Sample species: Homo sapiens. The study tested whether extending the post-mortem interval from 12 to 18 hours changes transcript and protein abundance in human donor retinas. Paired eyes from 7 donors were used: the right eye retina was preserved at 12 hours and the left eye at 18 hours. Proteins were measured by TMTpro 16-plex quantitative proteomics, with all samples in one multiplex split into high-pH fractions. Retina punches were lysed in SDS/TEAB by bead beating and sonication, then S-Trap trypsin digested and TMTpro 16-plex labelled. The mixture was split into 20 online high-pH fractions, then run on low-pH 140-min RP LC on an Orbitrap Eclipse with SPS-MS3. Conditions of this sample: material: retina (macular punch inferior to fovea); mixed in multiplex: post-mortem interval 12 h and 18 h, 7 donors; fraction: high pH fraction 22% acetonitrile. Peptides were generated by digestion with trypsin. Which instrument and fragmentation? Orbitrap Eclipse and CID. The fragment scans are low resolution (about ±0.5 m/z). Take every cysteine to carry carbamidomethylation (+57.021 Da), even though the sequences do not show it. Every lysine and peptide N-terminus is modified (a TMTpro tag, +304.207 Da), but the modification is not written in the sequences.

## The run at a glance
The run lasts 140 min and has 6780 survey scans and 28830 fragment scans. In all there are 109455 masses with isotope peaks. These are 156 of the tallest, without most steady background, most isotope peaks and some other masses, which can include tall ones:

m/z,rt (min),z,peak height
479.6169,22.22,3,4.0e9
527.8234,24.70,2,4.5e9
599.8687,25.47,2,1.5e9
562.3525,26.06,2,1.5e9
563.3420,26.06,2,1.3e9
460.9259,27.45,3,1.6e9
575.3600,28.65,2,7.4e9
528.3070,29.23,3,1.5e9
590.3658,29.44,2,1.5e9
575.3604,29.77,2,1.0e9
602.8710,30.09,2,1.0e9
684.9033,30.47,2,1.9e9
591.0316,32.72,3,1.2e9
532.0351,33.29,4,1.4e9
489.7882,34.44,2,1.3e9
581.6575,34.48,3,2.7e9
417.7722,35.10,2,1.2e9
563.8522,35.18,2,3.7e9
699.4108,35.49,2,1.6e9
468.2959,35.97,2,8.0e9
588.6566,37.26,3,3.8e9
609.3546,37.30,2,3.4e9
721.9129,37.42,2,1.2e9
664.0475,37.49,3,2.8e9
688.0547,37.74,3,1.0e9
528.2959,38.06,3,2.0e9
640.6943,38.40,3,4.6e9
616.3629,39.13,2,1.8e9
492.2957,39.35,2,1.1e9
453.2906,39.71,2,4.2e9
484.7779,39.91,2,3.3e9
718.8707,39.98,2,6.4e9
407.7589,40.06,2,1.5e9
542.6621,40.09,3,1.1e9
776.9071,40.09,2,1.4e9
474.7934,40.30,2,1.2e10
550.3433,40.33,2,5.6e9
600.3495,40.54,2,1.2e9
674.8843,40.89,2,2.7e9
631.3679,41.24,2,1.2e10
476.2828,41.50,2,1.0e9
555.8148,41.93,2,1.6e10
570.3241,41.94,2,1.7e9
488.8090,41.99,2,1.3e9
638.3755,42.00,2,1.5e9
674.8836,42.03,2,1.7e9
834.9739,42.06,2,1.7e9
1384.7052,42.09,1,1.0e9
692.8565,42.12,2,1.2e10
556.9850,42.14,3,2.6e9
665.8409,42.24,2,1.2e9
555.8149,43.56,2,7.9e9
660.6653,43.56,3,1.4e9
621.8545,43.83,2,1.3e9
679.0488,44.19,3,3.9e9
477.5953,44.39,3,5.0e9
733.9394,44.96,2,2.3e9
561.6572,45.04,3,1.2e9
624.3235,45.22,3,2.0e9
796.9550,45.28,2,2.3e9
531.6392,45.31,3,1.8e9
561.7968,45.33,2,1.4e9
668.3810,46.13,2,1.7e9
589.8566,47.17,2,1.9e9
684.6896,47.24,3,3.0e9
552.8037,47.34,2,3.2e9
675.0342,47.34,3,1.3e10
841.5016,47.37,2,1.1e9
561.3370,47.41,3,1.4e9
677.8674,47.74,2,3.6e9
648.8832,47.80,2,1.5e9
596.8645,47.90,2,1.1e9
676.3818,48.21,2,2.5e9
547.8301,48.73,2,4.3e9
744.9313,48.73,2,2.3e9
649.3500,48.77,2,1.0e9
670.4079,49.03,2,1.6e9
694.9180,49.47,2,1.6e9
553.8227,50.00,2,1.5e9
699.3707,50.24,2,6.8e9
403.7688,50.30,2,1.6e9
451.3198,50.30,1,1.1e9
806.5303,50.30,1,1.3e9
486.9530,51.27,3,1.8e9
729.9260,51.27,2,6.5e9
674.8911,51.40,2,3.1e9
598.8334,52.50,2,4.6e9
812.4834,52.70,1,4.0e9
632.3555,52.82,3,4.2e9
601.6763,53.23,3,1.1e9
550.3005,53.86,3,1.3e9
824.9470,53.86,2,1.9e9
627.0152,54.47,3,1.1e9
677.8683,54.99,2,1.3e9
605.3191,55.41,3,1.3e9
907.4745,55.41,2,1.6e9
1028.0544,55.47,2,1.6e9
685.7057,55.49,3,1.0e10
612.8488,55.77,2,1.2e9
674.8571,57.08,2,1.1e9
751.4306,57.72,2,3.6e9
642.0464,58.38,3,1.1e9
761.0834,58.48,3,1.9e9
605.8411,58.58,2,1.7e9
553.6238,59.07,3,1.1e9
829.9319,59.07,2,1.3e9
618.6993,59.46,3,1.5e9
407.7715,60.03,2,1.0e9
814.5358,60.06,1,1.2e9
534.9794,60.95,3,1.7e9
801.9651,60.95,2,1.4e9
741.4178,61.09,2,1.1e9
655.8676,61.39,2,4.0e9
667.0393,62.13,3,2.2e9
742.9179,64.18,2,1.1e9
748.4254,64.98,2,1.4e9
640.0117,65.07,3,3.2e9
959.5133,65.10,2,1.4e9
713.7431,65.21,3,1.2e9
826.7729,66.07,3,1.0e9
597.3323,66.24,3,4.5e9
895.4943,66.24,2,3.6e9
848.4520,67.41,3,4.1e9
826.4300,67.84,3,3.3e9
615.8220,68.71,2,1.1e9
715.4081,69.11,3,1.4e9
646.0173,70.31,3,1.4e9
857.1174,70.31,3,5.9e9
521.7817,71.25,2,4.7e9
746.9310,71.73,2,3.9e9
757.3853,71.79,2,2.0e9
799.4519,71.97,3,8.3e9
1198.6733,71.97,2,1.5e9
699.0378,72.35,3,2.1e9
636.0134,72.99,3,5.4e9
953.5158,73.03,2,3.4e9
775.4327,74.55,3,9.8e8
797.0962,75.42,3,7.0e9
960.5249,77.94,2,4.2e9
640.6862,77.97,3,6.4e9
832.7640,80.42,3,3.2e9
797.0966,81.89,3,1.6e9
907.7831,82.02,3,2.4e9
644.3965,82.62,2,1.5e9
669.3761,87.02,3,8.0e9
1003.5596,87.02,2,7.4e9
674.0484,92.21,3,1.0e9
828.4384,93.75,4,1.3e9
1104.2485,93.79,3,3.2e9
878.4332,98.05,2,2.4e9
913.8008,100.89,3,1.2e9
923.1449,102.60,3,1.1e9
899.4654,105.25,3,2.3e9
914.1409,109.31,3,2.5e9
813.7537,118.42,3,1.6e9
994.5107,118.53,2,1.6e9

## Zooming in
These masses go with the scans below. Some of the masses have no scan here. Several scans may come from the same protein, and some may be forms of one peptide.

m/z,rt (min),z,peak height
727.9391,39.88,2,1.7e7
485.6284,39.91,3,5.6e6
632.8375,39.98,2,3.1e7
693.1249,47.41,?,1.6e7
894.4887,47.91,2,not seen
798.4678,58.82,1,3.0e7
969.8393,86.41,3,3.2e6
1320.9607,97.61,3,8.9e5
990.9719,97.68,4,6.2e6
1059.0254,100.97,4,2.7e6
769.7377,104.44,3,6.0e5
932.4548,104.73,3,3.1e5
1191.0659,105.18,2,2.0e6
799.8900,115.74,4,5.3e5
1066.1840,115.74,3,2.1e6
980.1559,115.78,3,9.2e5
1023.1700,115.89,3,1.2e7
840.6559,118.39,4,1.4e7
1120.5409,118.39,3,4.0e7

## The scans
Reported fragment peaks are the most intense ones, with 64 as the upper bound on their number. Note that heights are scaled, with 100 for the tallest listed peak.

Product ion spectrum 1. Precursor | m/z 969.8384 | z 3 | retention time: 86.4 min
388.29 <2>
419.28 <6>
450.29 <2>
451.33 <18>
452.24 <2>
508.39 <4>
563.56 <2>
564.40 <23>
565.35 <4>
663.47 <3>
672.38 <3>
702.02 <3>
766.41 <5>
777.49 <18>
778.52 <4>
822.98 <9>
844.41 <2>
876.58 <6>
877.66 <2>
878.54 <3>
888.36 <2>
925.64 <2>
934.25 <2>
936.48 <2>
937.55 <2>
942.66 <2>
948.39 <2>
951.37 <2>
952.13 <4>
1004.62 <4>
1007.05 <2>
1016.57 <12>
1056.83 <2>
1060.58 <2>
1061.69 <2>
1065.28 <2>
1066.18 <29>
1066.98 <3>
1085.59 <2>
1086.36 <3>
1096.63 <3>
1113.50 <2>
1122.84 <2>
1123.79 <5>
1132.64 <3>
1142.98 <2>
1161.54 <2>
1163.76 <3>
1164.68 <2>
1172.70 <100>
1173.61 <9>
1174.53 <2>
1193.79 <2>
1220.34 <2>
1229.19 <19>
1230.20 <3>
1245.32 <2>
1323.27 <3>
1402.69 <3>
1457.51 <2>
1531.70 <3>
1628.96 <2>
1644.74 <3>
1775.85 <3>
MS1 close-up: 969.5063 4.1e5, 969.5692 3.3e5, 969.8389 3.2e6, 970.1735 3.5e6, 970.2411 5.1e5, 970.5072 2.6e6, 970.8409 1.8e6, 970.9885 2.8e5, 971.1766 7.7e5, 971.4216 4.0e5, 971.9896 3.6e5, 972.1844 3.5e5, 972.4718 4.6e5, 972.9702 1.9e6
Peptide: NPGVGN[+0.9840]GDDEAAELMQQVNVLK (fairly high)
Labelled peaks: 419.28 [b1]; 451.33 [y1]; 452.24 [y1+i]; 564.40 [y2]; 565.35 [y2+i]; 663.47 [y3]; 672.38 [b4]; 702.02 [b12^2]; 766.41 [b13^2]; 777.49 [y4]; 778.52 [y4+i]; 822.98 [b14^2]; 844.41 [b6]; 876.58 [y5]; 877.66 [y5+i]; 888.36 [b15^2]; 1004.62 [y6]; 1016.57 [b8 or b17^2]; 1066.18 [b18^2]; 1132.64 [y7]; 1172.70 [b20^2]; 1229.19 [b21^2]; 1245.32 [y21^2]; 1402.69 [b12]; 1531.70 [b13]; 1644.74 [b14]; 1775.85 [b15]

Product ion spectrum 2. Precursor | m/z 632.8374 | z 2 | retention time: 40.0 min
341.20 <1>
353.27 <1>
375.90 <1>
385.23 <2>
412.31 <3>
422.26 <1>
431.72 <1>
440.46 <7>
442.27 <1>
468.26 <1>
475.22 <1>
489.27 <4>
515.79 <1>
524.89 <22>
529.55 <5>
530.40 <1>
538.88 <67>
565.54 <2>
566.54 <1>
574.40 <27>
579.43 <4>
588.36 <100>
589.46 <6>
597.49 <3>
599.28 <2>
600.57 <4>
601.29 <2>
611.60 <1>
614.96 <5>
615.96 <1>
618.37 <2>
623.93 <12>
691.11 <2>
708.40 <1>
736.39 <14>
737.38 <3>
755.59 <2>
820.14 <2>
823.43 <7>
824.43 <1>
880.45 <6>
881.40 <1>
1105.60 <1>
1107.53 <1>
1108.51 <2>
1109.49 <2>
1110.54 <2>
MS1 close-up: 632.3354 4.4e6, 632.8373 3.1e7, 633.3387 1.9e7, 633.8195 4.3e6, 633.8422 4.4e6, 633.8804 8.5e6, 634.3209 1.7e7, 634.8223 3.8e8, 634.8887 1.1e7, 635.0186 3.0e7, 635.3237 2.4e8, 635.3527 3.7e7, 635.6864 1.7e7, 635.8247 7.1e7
Peptide: YMHSGPVVA (high)
Labelled peaks: 385.23 [y4]; 412.31 [b4^2]; 489.27 [b6^2]; 538.88 [b7^2]; 588.36 [b8^2]; 599.28 [b2]; 623.93 [parent-H2O^2]; 736.39 [b3]; 737.38 [b3+i]; 823.43 [b4]; 824.43 [b4+i]; 880.45 [b5]; 881.40 [b5+i]

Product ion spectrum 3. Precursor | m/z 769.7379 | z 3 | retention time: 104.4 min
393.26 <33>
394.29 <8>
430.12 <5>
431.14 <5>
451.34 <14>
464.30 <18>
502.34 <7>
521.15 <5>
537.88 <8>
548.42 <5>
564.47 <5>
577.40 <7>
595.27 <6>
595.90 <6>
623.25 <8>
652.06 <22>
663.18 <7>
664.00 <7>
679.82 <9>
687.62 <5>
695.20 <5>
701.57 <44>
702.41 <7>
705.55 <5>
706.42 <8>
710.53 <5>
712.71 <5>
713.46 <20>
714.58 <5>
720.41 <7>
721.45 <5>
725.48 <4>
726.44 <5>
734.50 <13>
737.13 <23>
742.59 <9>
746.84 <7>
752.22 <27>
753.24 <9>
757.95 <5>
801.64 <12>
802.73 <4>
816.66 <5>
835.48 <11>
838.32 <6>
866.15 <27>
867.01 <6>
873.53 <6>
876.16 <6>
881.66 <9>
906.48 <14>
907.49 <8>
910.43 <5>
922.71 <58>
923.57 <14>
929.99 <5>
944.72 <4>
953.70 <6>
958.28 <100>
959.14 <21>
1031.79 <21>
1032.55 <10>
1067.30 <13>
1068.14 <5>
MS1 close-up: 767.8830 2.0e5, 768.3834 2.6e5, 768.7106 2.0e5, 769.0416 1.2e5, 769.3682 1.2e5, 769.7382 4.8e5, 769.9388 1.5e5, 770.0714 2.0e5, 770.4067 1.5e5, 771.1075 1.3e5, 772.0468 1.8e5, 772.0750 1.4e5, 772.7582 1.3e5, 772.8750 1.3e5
Peptide: AACGPELADLVAEELAFAR (fairly high)
Labelled peaks: 393.26 [y3]; 394.29 [y3+i]; 464.30 [y4]; 537.88 [b8^2]; 577.40 [y5]; 652.06 [b10^2]; 701.57 [b11^2]; 706.42 [y6]; 737.13 [b12^2]; 801.64 [b13^2]; 835.48 [y7]; 866.15 [b14^2]; 906.48 [y8]; 907.49 [y8+i]; 922.71 [b15^2]; 958.28 [b16^2]; 1031.79 [b17^2]; 1067.30 [b18^2]

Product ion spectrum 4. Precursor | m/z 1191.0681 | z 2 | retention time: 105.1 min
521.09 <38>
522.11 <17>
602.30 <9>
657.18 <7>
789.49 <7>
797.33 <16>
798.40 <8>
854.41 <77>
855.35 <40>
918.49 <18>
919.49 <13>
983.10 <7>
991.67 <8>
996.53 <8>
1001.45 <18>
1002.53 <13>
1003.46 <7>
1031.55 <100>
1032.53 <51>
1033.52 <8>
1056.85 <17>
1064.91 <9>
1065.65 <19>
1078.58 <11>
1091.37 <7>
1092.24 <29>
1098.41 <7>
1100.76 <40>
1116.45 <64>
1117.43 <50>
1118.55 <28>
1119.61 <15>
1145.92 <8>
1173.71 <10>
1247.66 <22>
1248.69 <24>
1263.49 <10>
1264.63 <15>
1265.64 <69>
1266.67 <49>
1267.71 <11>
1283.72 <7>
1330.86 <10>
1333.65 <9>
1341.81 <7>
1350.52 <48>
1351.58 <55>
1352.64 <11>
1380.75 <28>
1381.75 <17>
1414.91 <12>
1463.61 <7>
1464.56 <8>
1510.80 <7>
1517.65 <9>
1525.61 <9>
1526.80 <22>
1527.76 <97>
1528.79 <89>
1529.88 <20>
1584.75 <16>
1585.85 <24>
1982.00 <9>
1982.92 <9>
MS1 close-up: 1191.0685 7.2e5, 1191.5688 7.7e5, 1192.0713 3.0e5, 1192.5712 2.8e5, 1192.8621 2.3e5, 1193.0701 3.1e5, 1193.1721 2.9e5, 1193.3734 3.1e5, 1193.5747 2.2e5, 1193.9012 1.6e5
Peptide: NLEQEISFDFGPNGEFAY (high)
Labelled peaks: 789.49 [b4]; 797.33 [y7]; 798.40 [y7+i]; 854.41 [y8]; 855.35 [y8+i]; 918.49 [b5]; 919.49 [b5+i]; 1001.45 [y9]; 1002.53 [y9+i]; 1031.55 [b6]; 1032.53 [b6+i]; 1098.41 [y10-H2O]; 1116.45 [y10]; 1117.43 [y10+i]; 1118.55 [b7]; 1119.61 [b7+i]; 1247.66 [b8-H2O]; 1248.69 [b8-NH3]; 1263.49 [y11]; 1265.64 [b8]; 1266.67 [b8+i]; 1350.52 [y12]; 1380.75 [b9]; 1381.75 [b9+i]; 1463.61 [y13]; 1464.56 [y13+i]; 1510.80 [b10-NH3]; 1527.76 [b10]; 1528.79 [b10+i]; 1584.75 [b11]; 1982.00 [b15]; 1982.92 [b15+i]

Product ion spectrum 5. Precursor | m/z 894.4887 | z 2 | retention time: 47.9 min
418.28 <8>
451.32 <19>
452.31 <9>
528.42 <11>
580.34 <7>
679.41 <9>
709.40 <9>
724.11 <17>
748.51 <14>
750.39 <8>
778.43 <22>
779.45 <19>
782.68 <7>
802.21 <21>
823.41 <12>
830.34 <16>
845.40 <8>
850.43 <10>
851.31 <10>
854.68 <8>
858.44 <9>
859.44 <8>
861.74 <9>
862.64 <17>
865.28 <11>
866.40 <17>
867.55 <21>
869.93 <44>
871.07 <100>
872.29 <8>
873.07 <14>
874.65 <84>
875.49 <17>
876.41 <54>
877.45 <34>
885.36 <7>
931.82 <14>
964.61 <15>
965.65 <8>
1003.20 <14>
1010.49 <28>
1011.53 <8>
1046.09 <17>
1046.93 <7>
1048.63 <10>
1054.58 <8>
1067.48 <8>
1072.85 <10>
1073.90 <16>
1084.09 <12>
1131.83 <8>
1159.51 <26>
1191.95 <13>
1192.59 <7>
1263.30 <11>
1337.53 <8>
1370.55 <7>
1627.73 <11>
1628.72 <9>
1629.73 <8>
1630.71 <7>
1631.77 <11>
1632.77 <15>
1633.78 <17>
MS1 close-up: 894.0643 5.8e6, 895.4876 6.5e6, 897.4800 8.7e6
Peptide: LCTVN[+0.9840]SVEEK (fairly high)
Labelled peaks: 418.28 [b1]; 451.32 [y1]; 580.34 [y2]; 679.41 [b3]; 709.40 [y3]; 750.39 [a4]; 778.43 [b4]; 876.41 [b5-NH3]; 877.45 [b5-NH3+i]; 885.36 [parent-H2O^2]; 1010.49 [y6]; 1011.53 [y6+i]; 1192.59 [y8-H2O]; 1337.53 [b9]; 1370.55 [y9]

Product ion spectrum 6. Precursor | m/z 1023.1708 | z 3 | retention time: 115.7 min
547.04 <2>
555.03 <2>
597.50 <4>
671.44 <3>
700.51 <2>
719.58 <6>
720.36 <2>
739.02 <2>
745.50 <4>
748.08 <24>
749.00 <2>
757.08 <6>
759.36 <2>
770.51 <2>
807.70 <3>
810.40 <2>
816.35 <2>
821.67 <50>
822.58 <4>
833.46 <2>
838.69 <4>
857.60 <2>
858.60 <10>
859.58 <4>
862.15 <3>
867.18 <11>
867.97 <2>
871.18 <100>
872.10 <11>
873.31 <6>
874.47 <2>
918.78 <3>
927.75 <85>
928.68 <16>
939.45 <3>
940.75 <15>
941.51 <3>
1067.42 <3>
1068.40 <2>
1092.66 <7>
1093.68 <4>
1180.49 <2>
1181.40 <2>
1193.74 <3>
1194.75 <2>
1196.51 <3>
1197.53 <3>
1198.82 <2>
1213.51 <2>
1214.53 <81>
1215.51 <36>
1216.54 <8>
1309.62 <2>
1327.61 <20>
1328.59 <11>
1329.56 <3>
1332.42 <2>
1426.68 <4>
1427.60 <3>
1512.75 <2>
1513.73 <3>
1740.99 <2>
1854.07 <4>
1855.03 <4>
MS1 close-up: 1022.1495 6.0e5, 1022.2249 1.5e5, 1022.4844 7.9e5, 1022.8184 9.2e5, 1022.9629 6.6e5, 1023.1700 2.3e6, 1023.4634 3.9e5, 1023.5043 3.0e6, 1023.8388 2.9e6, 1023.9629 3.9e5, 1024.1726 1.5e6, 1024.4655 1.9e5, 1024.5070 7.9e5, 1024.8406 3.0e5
Peptide: IVDILYATDEGFVIPDEGGPQEEQE (fairly high)
Labelled peaks: 745.50 [b4]; 748.08 [b11^2]; 759.36 [y6]; 816.35 [y7]; 821.67 [b12^2]; 858.60 [b5]; 859.58 [b5+i]; 862.15 [b13-H2O^2]; 871.18 [b13^2]; 927.75 [b14^2]; 1092.66 [b7]; 1093.68 [b7+i]; 1193.74 [b8]; 1194.75 [b8+i]; 1196.51 [y11-H2O]; 1214.53 [y11]; 1215.51 [y11+i]; 1309.62 [y12-H2O]; 1327.61 [y12]; 1328.59 [y12+i]; 1332.42 [b22^2]; 1426.68 [y13]; 1427.60 [y13+i]; 1740.99 [b13]; 1854.07 [b14]; 1855.03 [b14+i]

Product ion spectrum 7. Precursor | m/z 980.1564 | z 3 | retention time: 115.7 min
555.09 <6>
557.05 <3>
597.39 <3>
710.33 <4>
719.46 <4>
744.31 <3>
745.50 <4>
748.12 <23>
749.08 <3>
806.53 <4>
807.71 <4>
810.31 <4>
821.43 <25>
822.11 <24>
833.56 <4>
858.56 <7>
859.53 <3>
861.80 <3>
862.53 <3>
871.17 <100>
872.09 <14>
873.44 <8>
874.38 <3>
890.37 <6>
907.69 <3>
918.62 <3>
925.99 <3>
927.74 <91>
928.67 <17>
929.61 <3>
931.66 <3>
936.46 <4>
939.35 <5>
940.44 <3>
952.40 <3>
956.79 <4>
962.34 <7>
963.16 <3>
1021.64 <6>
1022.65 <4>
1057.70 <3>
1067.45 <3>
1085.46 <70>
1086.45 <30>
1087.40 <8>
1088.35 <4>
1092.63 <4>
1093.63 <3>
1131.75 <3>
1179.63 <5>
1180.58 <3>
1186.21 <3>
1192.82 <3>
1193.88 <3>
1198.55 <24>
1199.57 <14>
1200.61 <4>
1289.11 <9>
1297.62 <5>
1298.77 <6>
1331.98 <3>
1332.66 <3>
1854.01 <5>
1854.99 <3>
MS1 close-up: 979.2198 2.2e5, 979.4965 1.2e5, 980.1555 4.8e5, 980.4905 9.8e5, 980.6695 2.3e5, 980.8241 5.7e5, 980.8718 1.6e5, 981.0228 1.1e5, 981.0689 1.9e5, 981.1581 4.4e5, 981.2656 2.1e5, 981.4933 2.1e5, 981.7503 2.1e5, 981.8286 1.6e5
Compared with scan 6, this peptide measures about 129.04 Da lighter. Recurring here: scan 6's b5, b7, b8, b11^2, b12^2, b13^2, b14 and b14^2. Moved by the same mass: scan 6's y11 to 1085.46 (y10 here), y12 to 1198.55 (y11 here), y13 to 1297.62 (y12 here).
Peptide: IVDILYATDEGFVIPDEGGPQEEQ (fairly high)
Labelled peaks: 744.31 [y7]; 745.50 [b4]; 748.12 [b11^2]; 821.43 [b12^2]; 858.56 [b5]; 859.53 [b5+i]; 871.17 [b13^2]; 873.44 [y8]; 874.38 [y8+i]; 918.62 [b14-H2O^2]; 927.74 [b14^2]; 1021.64 [b6]; 1022.65 [b6+i]; 1067.45 [y10-H2O]; 1085.46 [y10]; 1086.45 [y10+i]; 1092.63 [b7]; 1193.88 [b8]; 1198.55 [y11]; 1199.57 [y11+i]; 1297.62 [y12]; 1854.01 [b14]; 1854.99 [b14+i]

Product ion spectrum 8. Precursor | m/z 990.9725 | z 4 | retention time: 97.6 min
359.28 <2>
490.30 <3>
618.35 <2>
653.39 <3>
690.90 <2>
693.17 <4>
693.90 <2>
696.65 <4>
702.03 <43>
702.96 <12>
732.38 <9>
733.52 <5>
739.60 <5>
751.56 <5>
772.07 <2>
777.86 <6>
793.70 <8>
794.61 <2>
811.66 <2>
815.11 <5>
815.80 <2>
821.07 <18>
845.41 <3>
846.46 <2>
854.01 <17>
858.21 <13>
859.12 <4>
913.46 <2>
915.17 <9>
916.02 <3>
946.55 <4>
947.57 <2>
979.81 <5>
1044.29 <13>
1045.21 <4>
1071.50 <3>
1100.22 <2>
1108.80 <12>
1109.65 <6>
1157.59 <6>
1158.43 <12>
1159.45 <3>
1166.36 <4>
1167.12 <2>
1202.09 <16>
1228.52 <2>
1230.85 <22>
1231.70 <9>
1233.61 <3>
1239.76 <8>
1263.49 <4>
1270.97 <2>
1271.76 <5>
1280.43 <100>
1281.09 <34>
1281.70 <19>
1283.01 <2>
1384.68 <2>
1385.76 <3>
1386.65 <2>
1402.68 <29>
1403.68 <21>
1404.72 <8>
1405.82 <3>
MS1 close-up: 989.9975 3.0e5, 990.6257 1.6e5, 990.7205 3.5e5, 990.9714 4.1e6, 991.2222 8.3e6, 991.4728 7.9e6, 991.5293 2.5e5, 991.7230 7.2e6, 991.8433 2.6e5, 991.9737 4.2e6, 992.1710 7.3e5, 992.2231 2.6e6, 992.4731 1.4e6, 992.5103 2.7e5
Peptide: AFLQAILEHEEENEEEDEVPDDETLNQMIAR (high)
Labelled peaks: 359.28 [y3]; 490.30 [y4]; 653.39 [y11^2]; 702.03 [y12^2]; 732.38 [y6]; 733.52 [y6+i]; 751.56 [y13^2]; 793.70 [b11^2]; 845.41 [y7]; 846.46 [y7+i]; 858.21 [b12^2]; 915.17 [b13^2]; 946.55 [y8]; 947.57 [y8+i]; 1044.29 [b15^2]; 1108.80 [b16^2]; 1166.36 [b17^2]; 1230.85 [b18^2]; 1280.43 [b19^2]; 1402.68 [y12]; 1403.68 [y12+i]

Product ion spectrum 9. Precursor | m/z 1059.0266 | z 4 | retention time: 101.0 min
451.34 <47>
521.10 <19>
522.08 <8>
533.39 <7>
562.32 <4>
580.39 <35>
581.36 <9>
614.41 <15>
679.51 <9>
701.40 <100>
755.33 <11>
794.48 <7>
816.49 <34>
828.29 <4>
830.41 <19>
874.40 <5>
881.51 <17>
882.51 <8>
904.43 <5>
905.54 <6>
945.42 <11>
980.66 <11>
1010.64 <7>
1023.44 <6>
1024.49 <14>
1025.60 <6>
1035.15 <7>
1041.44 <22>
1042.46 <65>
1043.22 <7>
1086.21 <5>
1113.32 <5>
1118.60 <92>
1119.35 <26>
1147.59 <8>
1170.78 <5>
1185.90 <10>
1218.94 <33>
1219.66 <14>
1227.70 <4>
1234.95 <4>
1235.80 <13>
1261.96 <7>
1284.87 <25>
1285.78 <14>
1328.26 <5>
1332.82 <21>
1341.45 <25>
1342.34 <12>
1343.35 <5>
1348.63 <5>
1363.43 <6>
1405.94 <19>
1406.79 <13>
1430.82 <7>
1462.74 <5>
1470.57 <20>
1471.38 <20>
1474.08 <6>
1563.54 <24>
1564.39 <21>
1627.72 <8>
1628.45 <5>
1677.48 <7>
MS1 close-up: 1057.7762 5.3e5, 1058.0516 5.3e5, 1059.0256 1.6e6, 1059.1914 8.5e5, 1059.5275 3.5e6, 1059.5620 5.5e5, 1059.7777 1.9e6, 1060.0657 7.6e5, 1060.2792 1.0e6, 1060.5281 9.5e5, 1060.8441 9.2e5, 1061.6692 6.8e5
Peptide: DIPGPGEETFDPWLEHTNEVLEEWQVSDVEK (high)
Labelled peaks: 451.34 [y1]; 533.39 [b2]; 562.32 [y2-H2O]; 580.39 [y2]; 581.36 [y2+i]; 679.51 [y3]; 794.48 [y4]; 830.41 [y18^3]; 881.51 [y5]; 882.51 [y5+i]; 980.66 [y6]; 1170.78 [b18^2]; 1284.87 [b20^2]; 1341.45 [b21^2]; 1405.94 [b22^2]; 1462.74 [b11]; 1470.57 [b23^2]; 1563.54 [b24^2]

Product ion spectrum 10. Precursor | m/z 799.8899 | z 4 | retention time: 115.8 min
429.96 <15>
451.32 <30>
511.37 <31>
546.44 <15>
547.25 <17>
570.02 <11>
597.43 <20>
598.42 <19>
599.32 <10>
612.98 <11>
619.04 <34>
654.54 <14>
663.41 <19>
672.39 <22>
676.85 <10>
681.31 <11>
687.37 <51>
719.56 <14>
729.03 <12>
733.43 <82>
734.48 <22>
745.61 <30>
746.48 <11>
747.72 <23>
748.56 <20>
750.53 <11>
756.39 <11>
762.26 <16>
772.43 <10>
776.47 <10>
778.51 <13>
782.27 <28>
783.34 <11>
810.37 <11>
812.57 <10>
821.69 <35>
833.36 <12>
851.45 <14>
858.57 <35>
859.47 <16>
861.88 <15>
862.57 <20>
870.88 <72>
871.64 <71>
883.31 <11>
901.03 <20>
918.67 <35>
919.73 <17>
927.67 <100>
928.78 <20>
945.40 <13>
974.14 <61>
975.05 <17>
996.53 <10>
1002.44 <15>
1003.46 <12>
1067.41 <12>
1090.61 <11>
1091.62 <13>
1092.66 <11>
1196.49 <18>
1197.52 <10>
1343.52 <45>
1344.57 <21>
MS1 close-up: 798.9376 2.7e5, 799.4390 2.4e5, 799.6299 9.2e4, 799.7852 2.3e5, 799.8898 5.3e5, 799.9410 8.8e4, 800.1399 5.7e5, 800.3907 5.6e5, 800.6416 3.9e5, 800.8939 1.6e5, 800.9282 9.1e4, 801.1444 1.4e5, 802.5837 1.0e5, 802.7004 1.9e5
Against scan 6, the neutral mass is about 129.04 Da heavier. Shared peaks include that scan's b4, b5, b12^2, b13^2 and b14^2. Shifted by that mass: scan 6's y7 to 945.40 (y8 here), y11 to 1343.52 (y12 here).
Peptide: IVDILYATDEGFVIPDEGGPQEEQEE (fairly high)
Labelled peaks: 511.37 [b6^2]; 663.41 [y5]; 745.61 [b4]; 746.48 [b4+i]; 821.69 [b12^2]; 858.57 [b5]; 859.47 [b5+i]; 870.88 [b13^2]; 918.67 [b14-H2O^2]; 927.67 [b14^2]; 945.40 [y8]; 1002.44 [y9]; 1003.46 [y9+i]; 1343.52 [y12]; 1344.57 [y12+i]

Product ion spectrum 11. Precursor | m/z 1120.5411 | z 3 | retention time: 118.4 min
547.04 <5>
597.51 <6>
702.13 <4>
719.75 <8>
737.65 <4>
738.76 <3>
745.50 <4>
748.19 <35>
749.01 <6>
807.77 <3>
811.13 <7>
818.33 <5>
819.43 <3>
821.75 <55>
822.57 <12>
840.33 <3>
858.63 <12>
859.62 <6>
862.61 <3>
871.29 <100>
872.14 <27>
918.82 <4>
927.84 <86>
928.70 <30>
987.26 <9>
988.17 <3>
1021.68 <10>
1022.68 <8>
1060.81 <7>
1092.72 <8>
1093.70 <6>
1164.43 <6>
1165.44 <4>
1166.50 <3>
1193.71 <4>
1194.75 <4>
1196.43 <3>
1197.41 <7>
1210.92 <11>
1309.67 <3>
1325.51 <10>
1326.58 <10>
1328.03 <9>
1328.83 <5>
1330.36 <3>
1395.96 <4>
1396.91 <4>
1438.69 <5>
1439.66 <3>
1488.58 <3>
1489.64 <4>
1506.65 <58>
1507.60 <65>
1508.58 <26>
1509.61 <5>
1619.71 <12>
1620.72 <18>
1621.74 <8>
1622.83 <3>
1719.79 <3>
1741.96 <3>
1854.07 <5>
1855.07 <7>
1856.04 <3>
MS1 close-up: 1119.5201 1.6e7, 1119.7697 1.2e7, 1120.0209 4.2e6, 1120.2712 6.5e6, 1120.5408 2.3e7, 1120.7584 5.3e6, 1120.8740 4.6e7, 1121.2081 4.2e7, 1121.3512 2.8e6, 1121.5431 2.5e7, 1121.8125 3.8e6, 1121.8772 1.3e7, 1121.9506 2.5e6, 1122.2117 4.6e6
Relative to scan 10, the neutral mass is about 163.07 Da heavier. Shared peaks include scan 10's b4, b5, b12^2, b13^2 and b14^2. Shifted by that mass: that scan's y12 to 1506.65 (y13 here).
Peptide: IVDILYATDEGFVIPDEGGPQEEQEEY (fairly high)
Labelled peaks: 745.50 [b4]; 748.19 [b11^2]; 821.75 [b12^2]; 858.63 [b5]; 859.62 [b5+i]; 871.29 [b13^2]; 927.84 [b14^2]; 1021.68 [b6]; 1092.72 [b7]; 1093.70 [b7+i]; 1193.71 [b8]; 1396.91 [b23^2]; 1488.58 [y13-H2O]; 1489.64 [y13-NH3]; 1506.65 [y13]; 1507.60 [y13+i]; 1619.71 [y14]; 1854.07 [b14]

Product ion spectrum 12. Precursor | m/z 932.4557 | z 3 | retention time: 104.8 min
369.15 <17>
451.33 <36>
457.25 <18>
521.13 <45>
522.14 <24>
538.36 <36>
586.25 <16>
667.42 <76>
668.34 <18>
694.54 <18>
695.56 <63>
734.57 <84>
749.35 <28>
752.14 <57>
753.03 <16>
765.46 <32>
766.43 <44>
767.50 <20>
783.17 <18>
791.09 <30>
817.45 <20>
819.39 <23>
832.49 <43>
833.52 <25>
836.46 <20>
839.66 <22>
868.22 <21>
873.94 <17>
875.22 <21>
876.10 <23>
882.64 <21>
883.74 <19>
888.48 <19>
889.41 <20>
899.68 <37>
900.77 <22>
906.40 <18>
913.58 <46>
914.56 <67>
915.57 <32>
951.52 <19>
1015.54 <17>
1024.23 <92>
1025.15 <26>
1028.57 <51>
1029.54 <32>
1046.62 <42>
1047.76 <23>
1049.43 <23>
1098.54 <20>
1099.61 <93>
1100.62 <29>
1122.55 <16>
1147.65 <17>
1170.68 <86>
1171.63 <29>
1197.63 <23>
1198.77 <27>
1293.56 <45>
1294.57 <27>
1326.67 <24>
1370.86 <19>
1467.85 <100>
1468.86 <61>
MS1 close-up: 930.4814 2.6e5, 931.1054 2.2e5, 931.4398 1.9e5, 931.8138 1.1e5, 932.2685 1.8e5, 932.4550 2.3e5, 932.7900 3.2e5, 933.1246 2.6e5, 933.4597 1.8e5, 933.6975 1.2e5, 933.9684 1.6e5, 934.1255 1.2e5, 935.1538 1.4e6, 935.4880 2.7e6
Peptide: EGDIITLTNQIDENWYEGMLH (medium) / EGDIITLTNQIDENWYEGMIH (very low)
Labelled peaks, taking the likeliest candidate: 457.25 [y4]; 586.25 [y5]; 695.56 [b10^2]; 749.35 [y6]; 752.14 [b11^2]; 832.49 [b5]; 833.52 [b5+i]; 873.94 [b13^2]; 875.22 [y14^2]; 1024.23 [b15^2]; 1028.57 [b7-H2O]; 1029.54 [b7-H2O+i]; 1046.62 [b7]; 1047.76 [b7+i]; 1049.43 [y8]; 1147.65 [b8]; 1198.77 [b18^2]; 1293.56 [y10]; 1294.57 [y10+i]

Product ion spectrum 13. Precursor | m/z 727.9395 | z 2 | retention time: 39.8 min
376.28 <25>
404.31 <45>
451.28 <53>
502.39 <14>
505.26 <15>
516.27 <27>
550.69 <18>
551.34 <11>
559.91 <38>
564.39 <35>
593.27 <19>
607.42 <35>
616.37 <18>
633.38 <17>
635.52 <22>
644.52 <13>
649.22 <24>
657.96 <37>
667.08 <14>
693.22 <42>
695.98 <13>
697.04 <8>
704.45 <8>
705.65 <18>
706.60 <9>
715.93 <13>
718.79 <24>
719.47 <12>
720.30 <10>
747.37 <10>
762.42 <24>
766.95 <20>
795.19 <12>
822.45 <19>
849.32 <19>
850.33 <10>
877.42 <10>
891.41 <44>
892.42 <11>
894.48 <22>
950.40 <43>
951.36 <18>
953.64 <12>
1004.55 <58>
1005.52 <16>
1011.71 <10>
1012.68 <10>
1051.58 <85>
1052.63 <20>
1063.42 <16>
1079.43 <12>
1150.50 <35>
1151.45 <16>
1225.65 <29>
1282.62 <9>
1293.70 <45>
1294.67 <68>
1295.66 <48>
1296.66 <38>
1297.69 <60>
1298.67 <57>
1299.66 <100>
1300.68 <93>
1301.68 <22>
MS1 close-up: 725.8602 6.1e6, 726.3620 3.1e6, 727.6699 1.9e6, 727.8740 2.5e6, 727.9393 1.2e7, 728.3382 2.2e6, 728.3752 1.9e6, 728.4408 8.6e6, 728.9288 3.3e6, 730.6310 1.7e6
Peptide: VTQEEIK (fairly high)
Labelled peaks: 376.28 [a1]; 404.31 [b1]; 451.28 [y1]; 505.26 [b2]; 564.39 [y2]; 616.37 [b3-NH3]; 633.38 [b3]; 718.79 [parent-H2O^2]; 762.42 [b4]; 822.45 [y4]; 891.41 [b5]; 892.42 [b5+i]; 950.40 [y5]; 951.36 [y5+i]; 1004.55 [b6]; 1005.52 [b6+i]; 1051.58 [y6]; 1052.63 [y6+i]

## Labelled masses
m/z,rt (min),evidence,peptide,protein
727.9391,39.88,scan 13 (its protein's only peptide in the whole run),VTQEEIK,SAP18 (rests on one peptide)
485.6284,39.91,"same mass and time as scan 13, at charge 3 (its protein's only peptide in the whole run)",VTQEEIK,SAP18 (rests on one peptide)
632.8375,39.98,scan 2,YMHSGPVVA,NME1 (or a close relative)
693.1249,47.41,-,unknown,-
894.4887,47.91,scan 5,LCTVN[+0.9840]SVEEK,SMARCA2 (or a close relative)
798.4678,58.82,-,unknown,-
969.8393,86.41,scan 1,NPGVGN[+0.9840]GDDEAAELMQQVNVLK,MAPRE1
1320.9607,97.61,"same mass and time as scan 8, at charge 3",AFLQAILEHEEENEEEDEVPDDETLNQMIAR,SMARCA2
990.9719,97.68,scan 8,AFLQAILEHEEENEEEDEVPDDETLNQMIAR,SMARCA2
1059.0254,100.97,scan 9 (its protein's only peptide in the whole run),DIPGPGEETFDPWLEHTNEVLEEWQVSDVEK,PNMA1 (rests on one peptide)
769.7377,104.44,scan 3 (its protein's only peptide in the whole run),AACGPELADLVAEELAFAR,ZSWIM9 (rests on one peptide)
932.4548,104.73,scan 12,EGDIITLTNQIDENWYEGMLH (I or L uncertain),SH3GL2 (or a close relative)
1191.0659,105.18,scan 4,NLEQEISFDFGPNGEFAY,PRKCSH
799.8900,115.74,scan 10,IVDILYATDEGFVIPDEGGPQEEQEE,MAPRE1
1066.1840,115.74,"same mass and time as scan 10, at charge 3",IVDILYATDEGFVIPDEGGPQEEQEE,MAPRE1
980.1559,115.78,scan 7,IVDILYATDEGFVIPDEGGPQEEQ,MAPRE1
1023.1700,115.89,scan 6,IVDILYATDEGFVIPDEGGPQEEQE,MAPRE1
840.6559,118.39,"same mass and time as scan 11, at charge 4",IVDILYATDEGFVIPDEGGPQEEQEEY,MAPRE1
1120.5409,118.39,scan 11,IVDILYATDEGFVIPDEGGPQEEQEEY,MAPRE1

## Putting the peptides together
- Scans 1, 6, 7, 10 and 11: 5 peptides of Microtubule-associated protein RP/EB family member 1 (MAPRE1, Q15691). These scans cover residues 183-204 and 242-268 of its 268 residues.
- Scans 5 and 8: 2 peptides of SWI/SNF-related matrix-associated actin-dependent regulator of chromatin subfamily A member 2 (SMARCA2, P51531). These scans cover residues 1174-1183 and 1215-1245 of its 1590 residues. 1 of the peptides could also come from a close relative.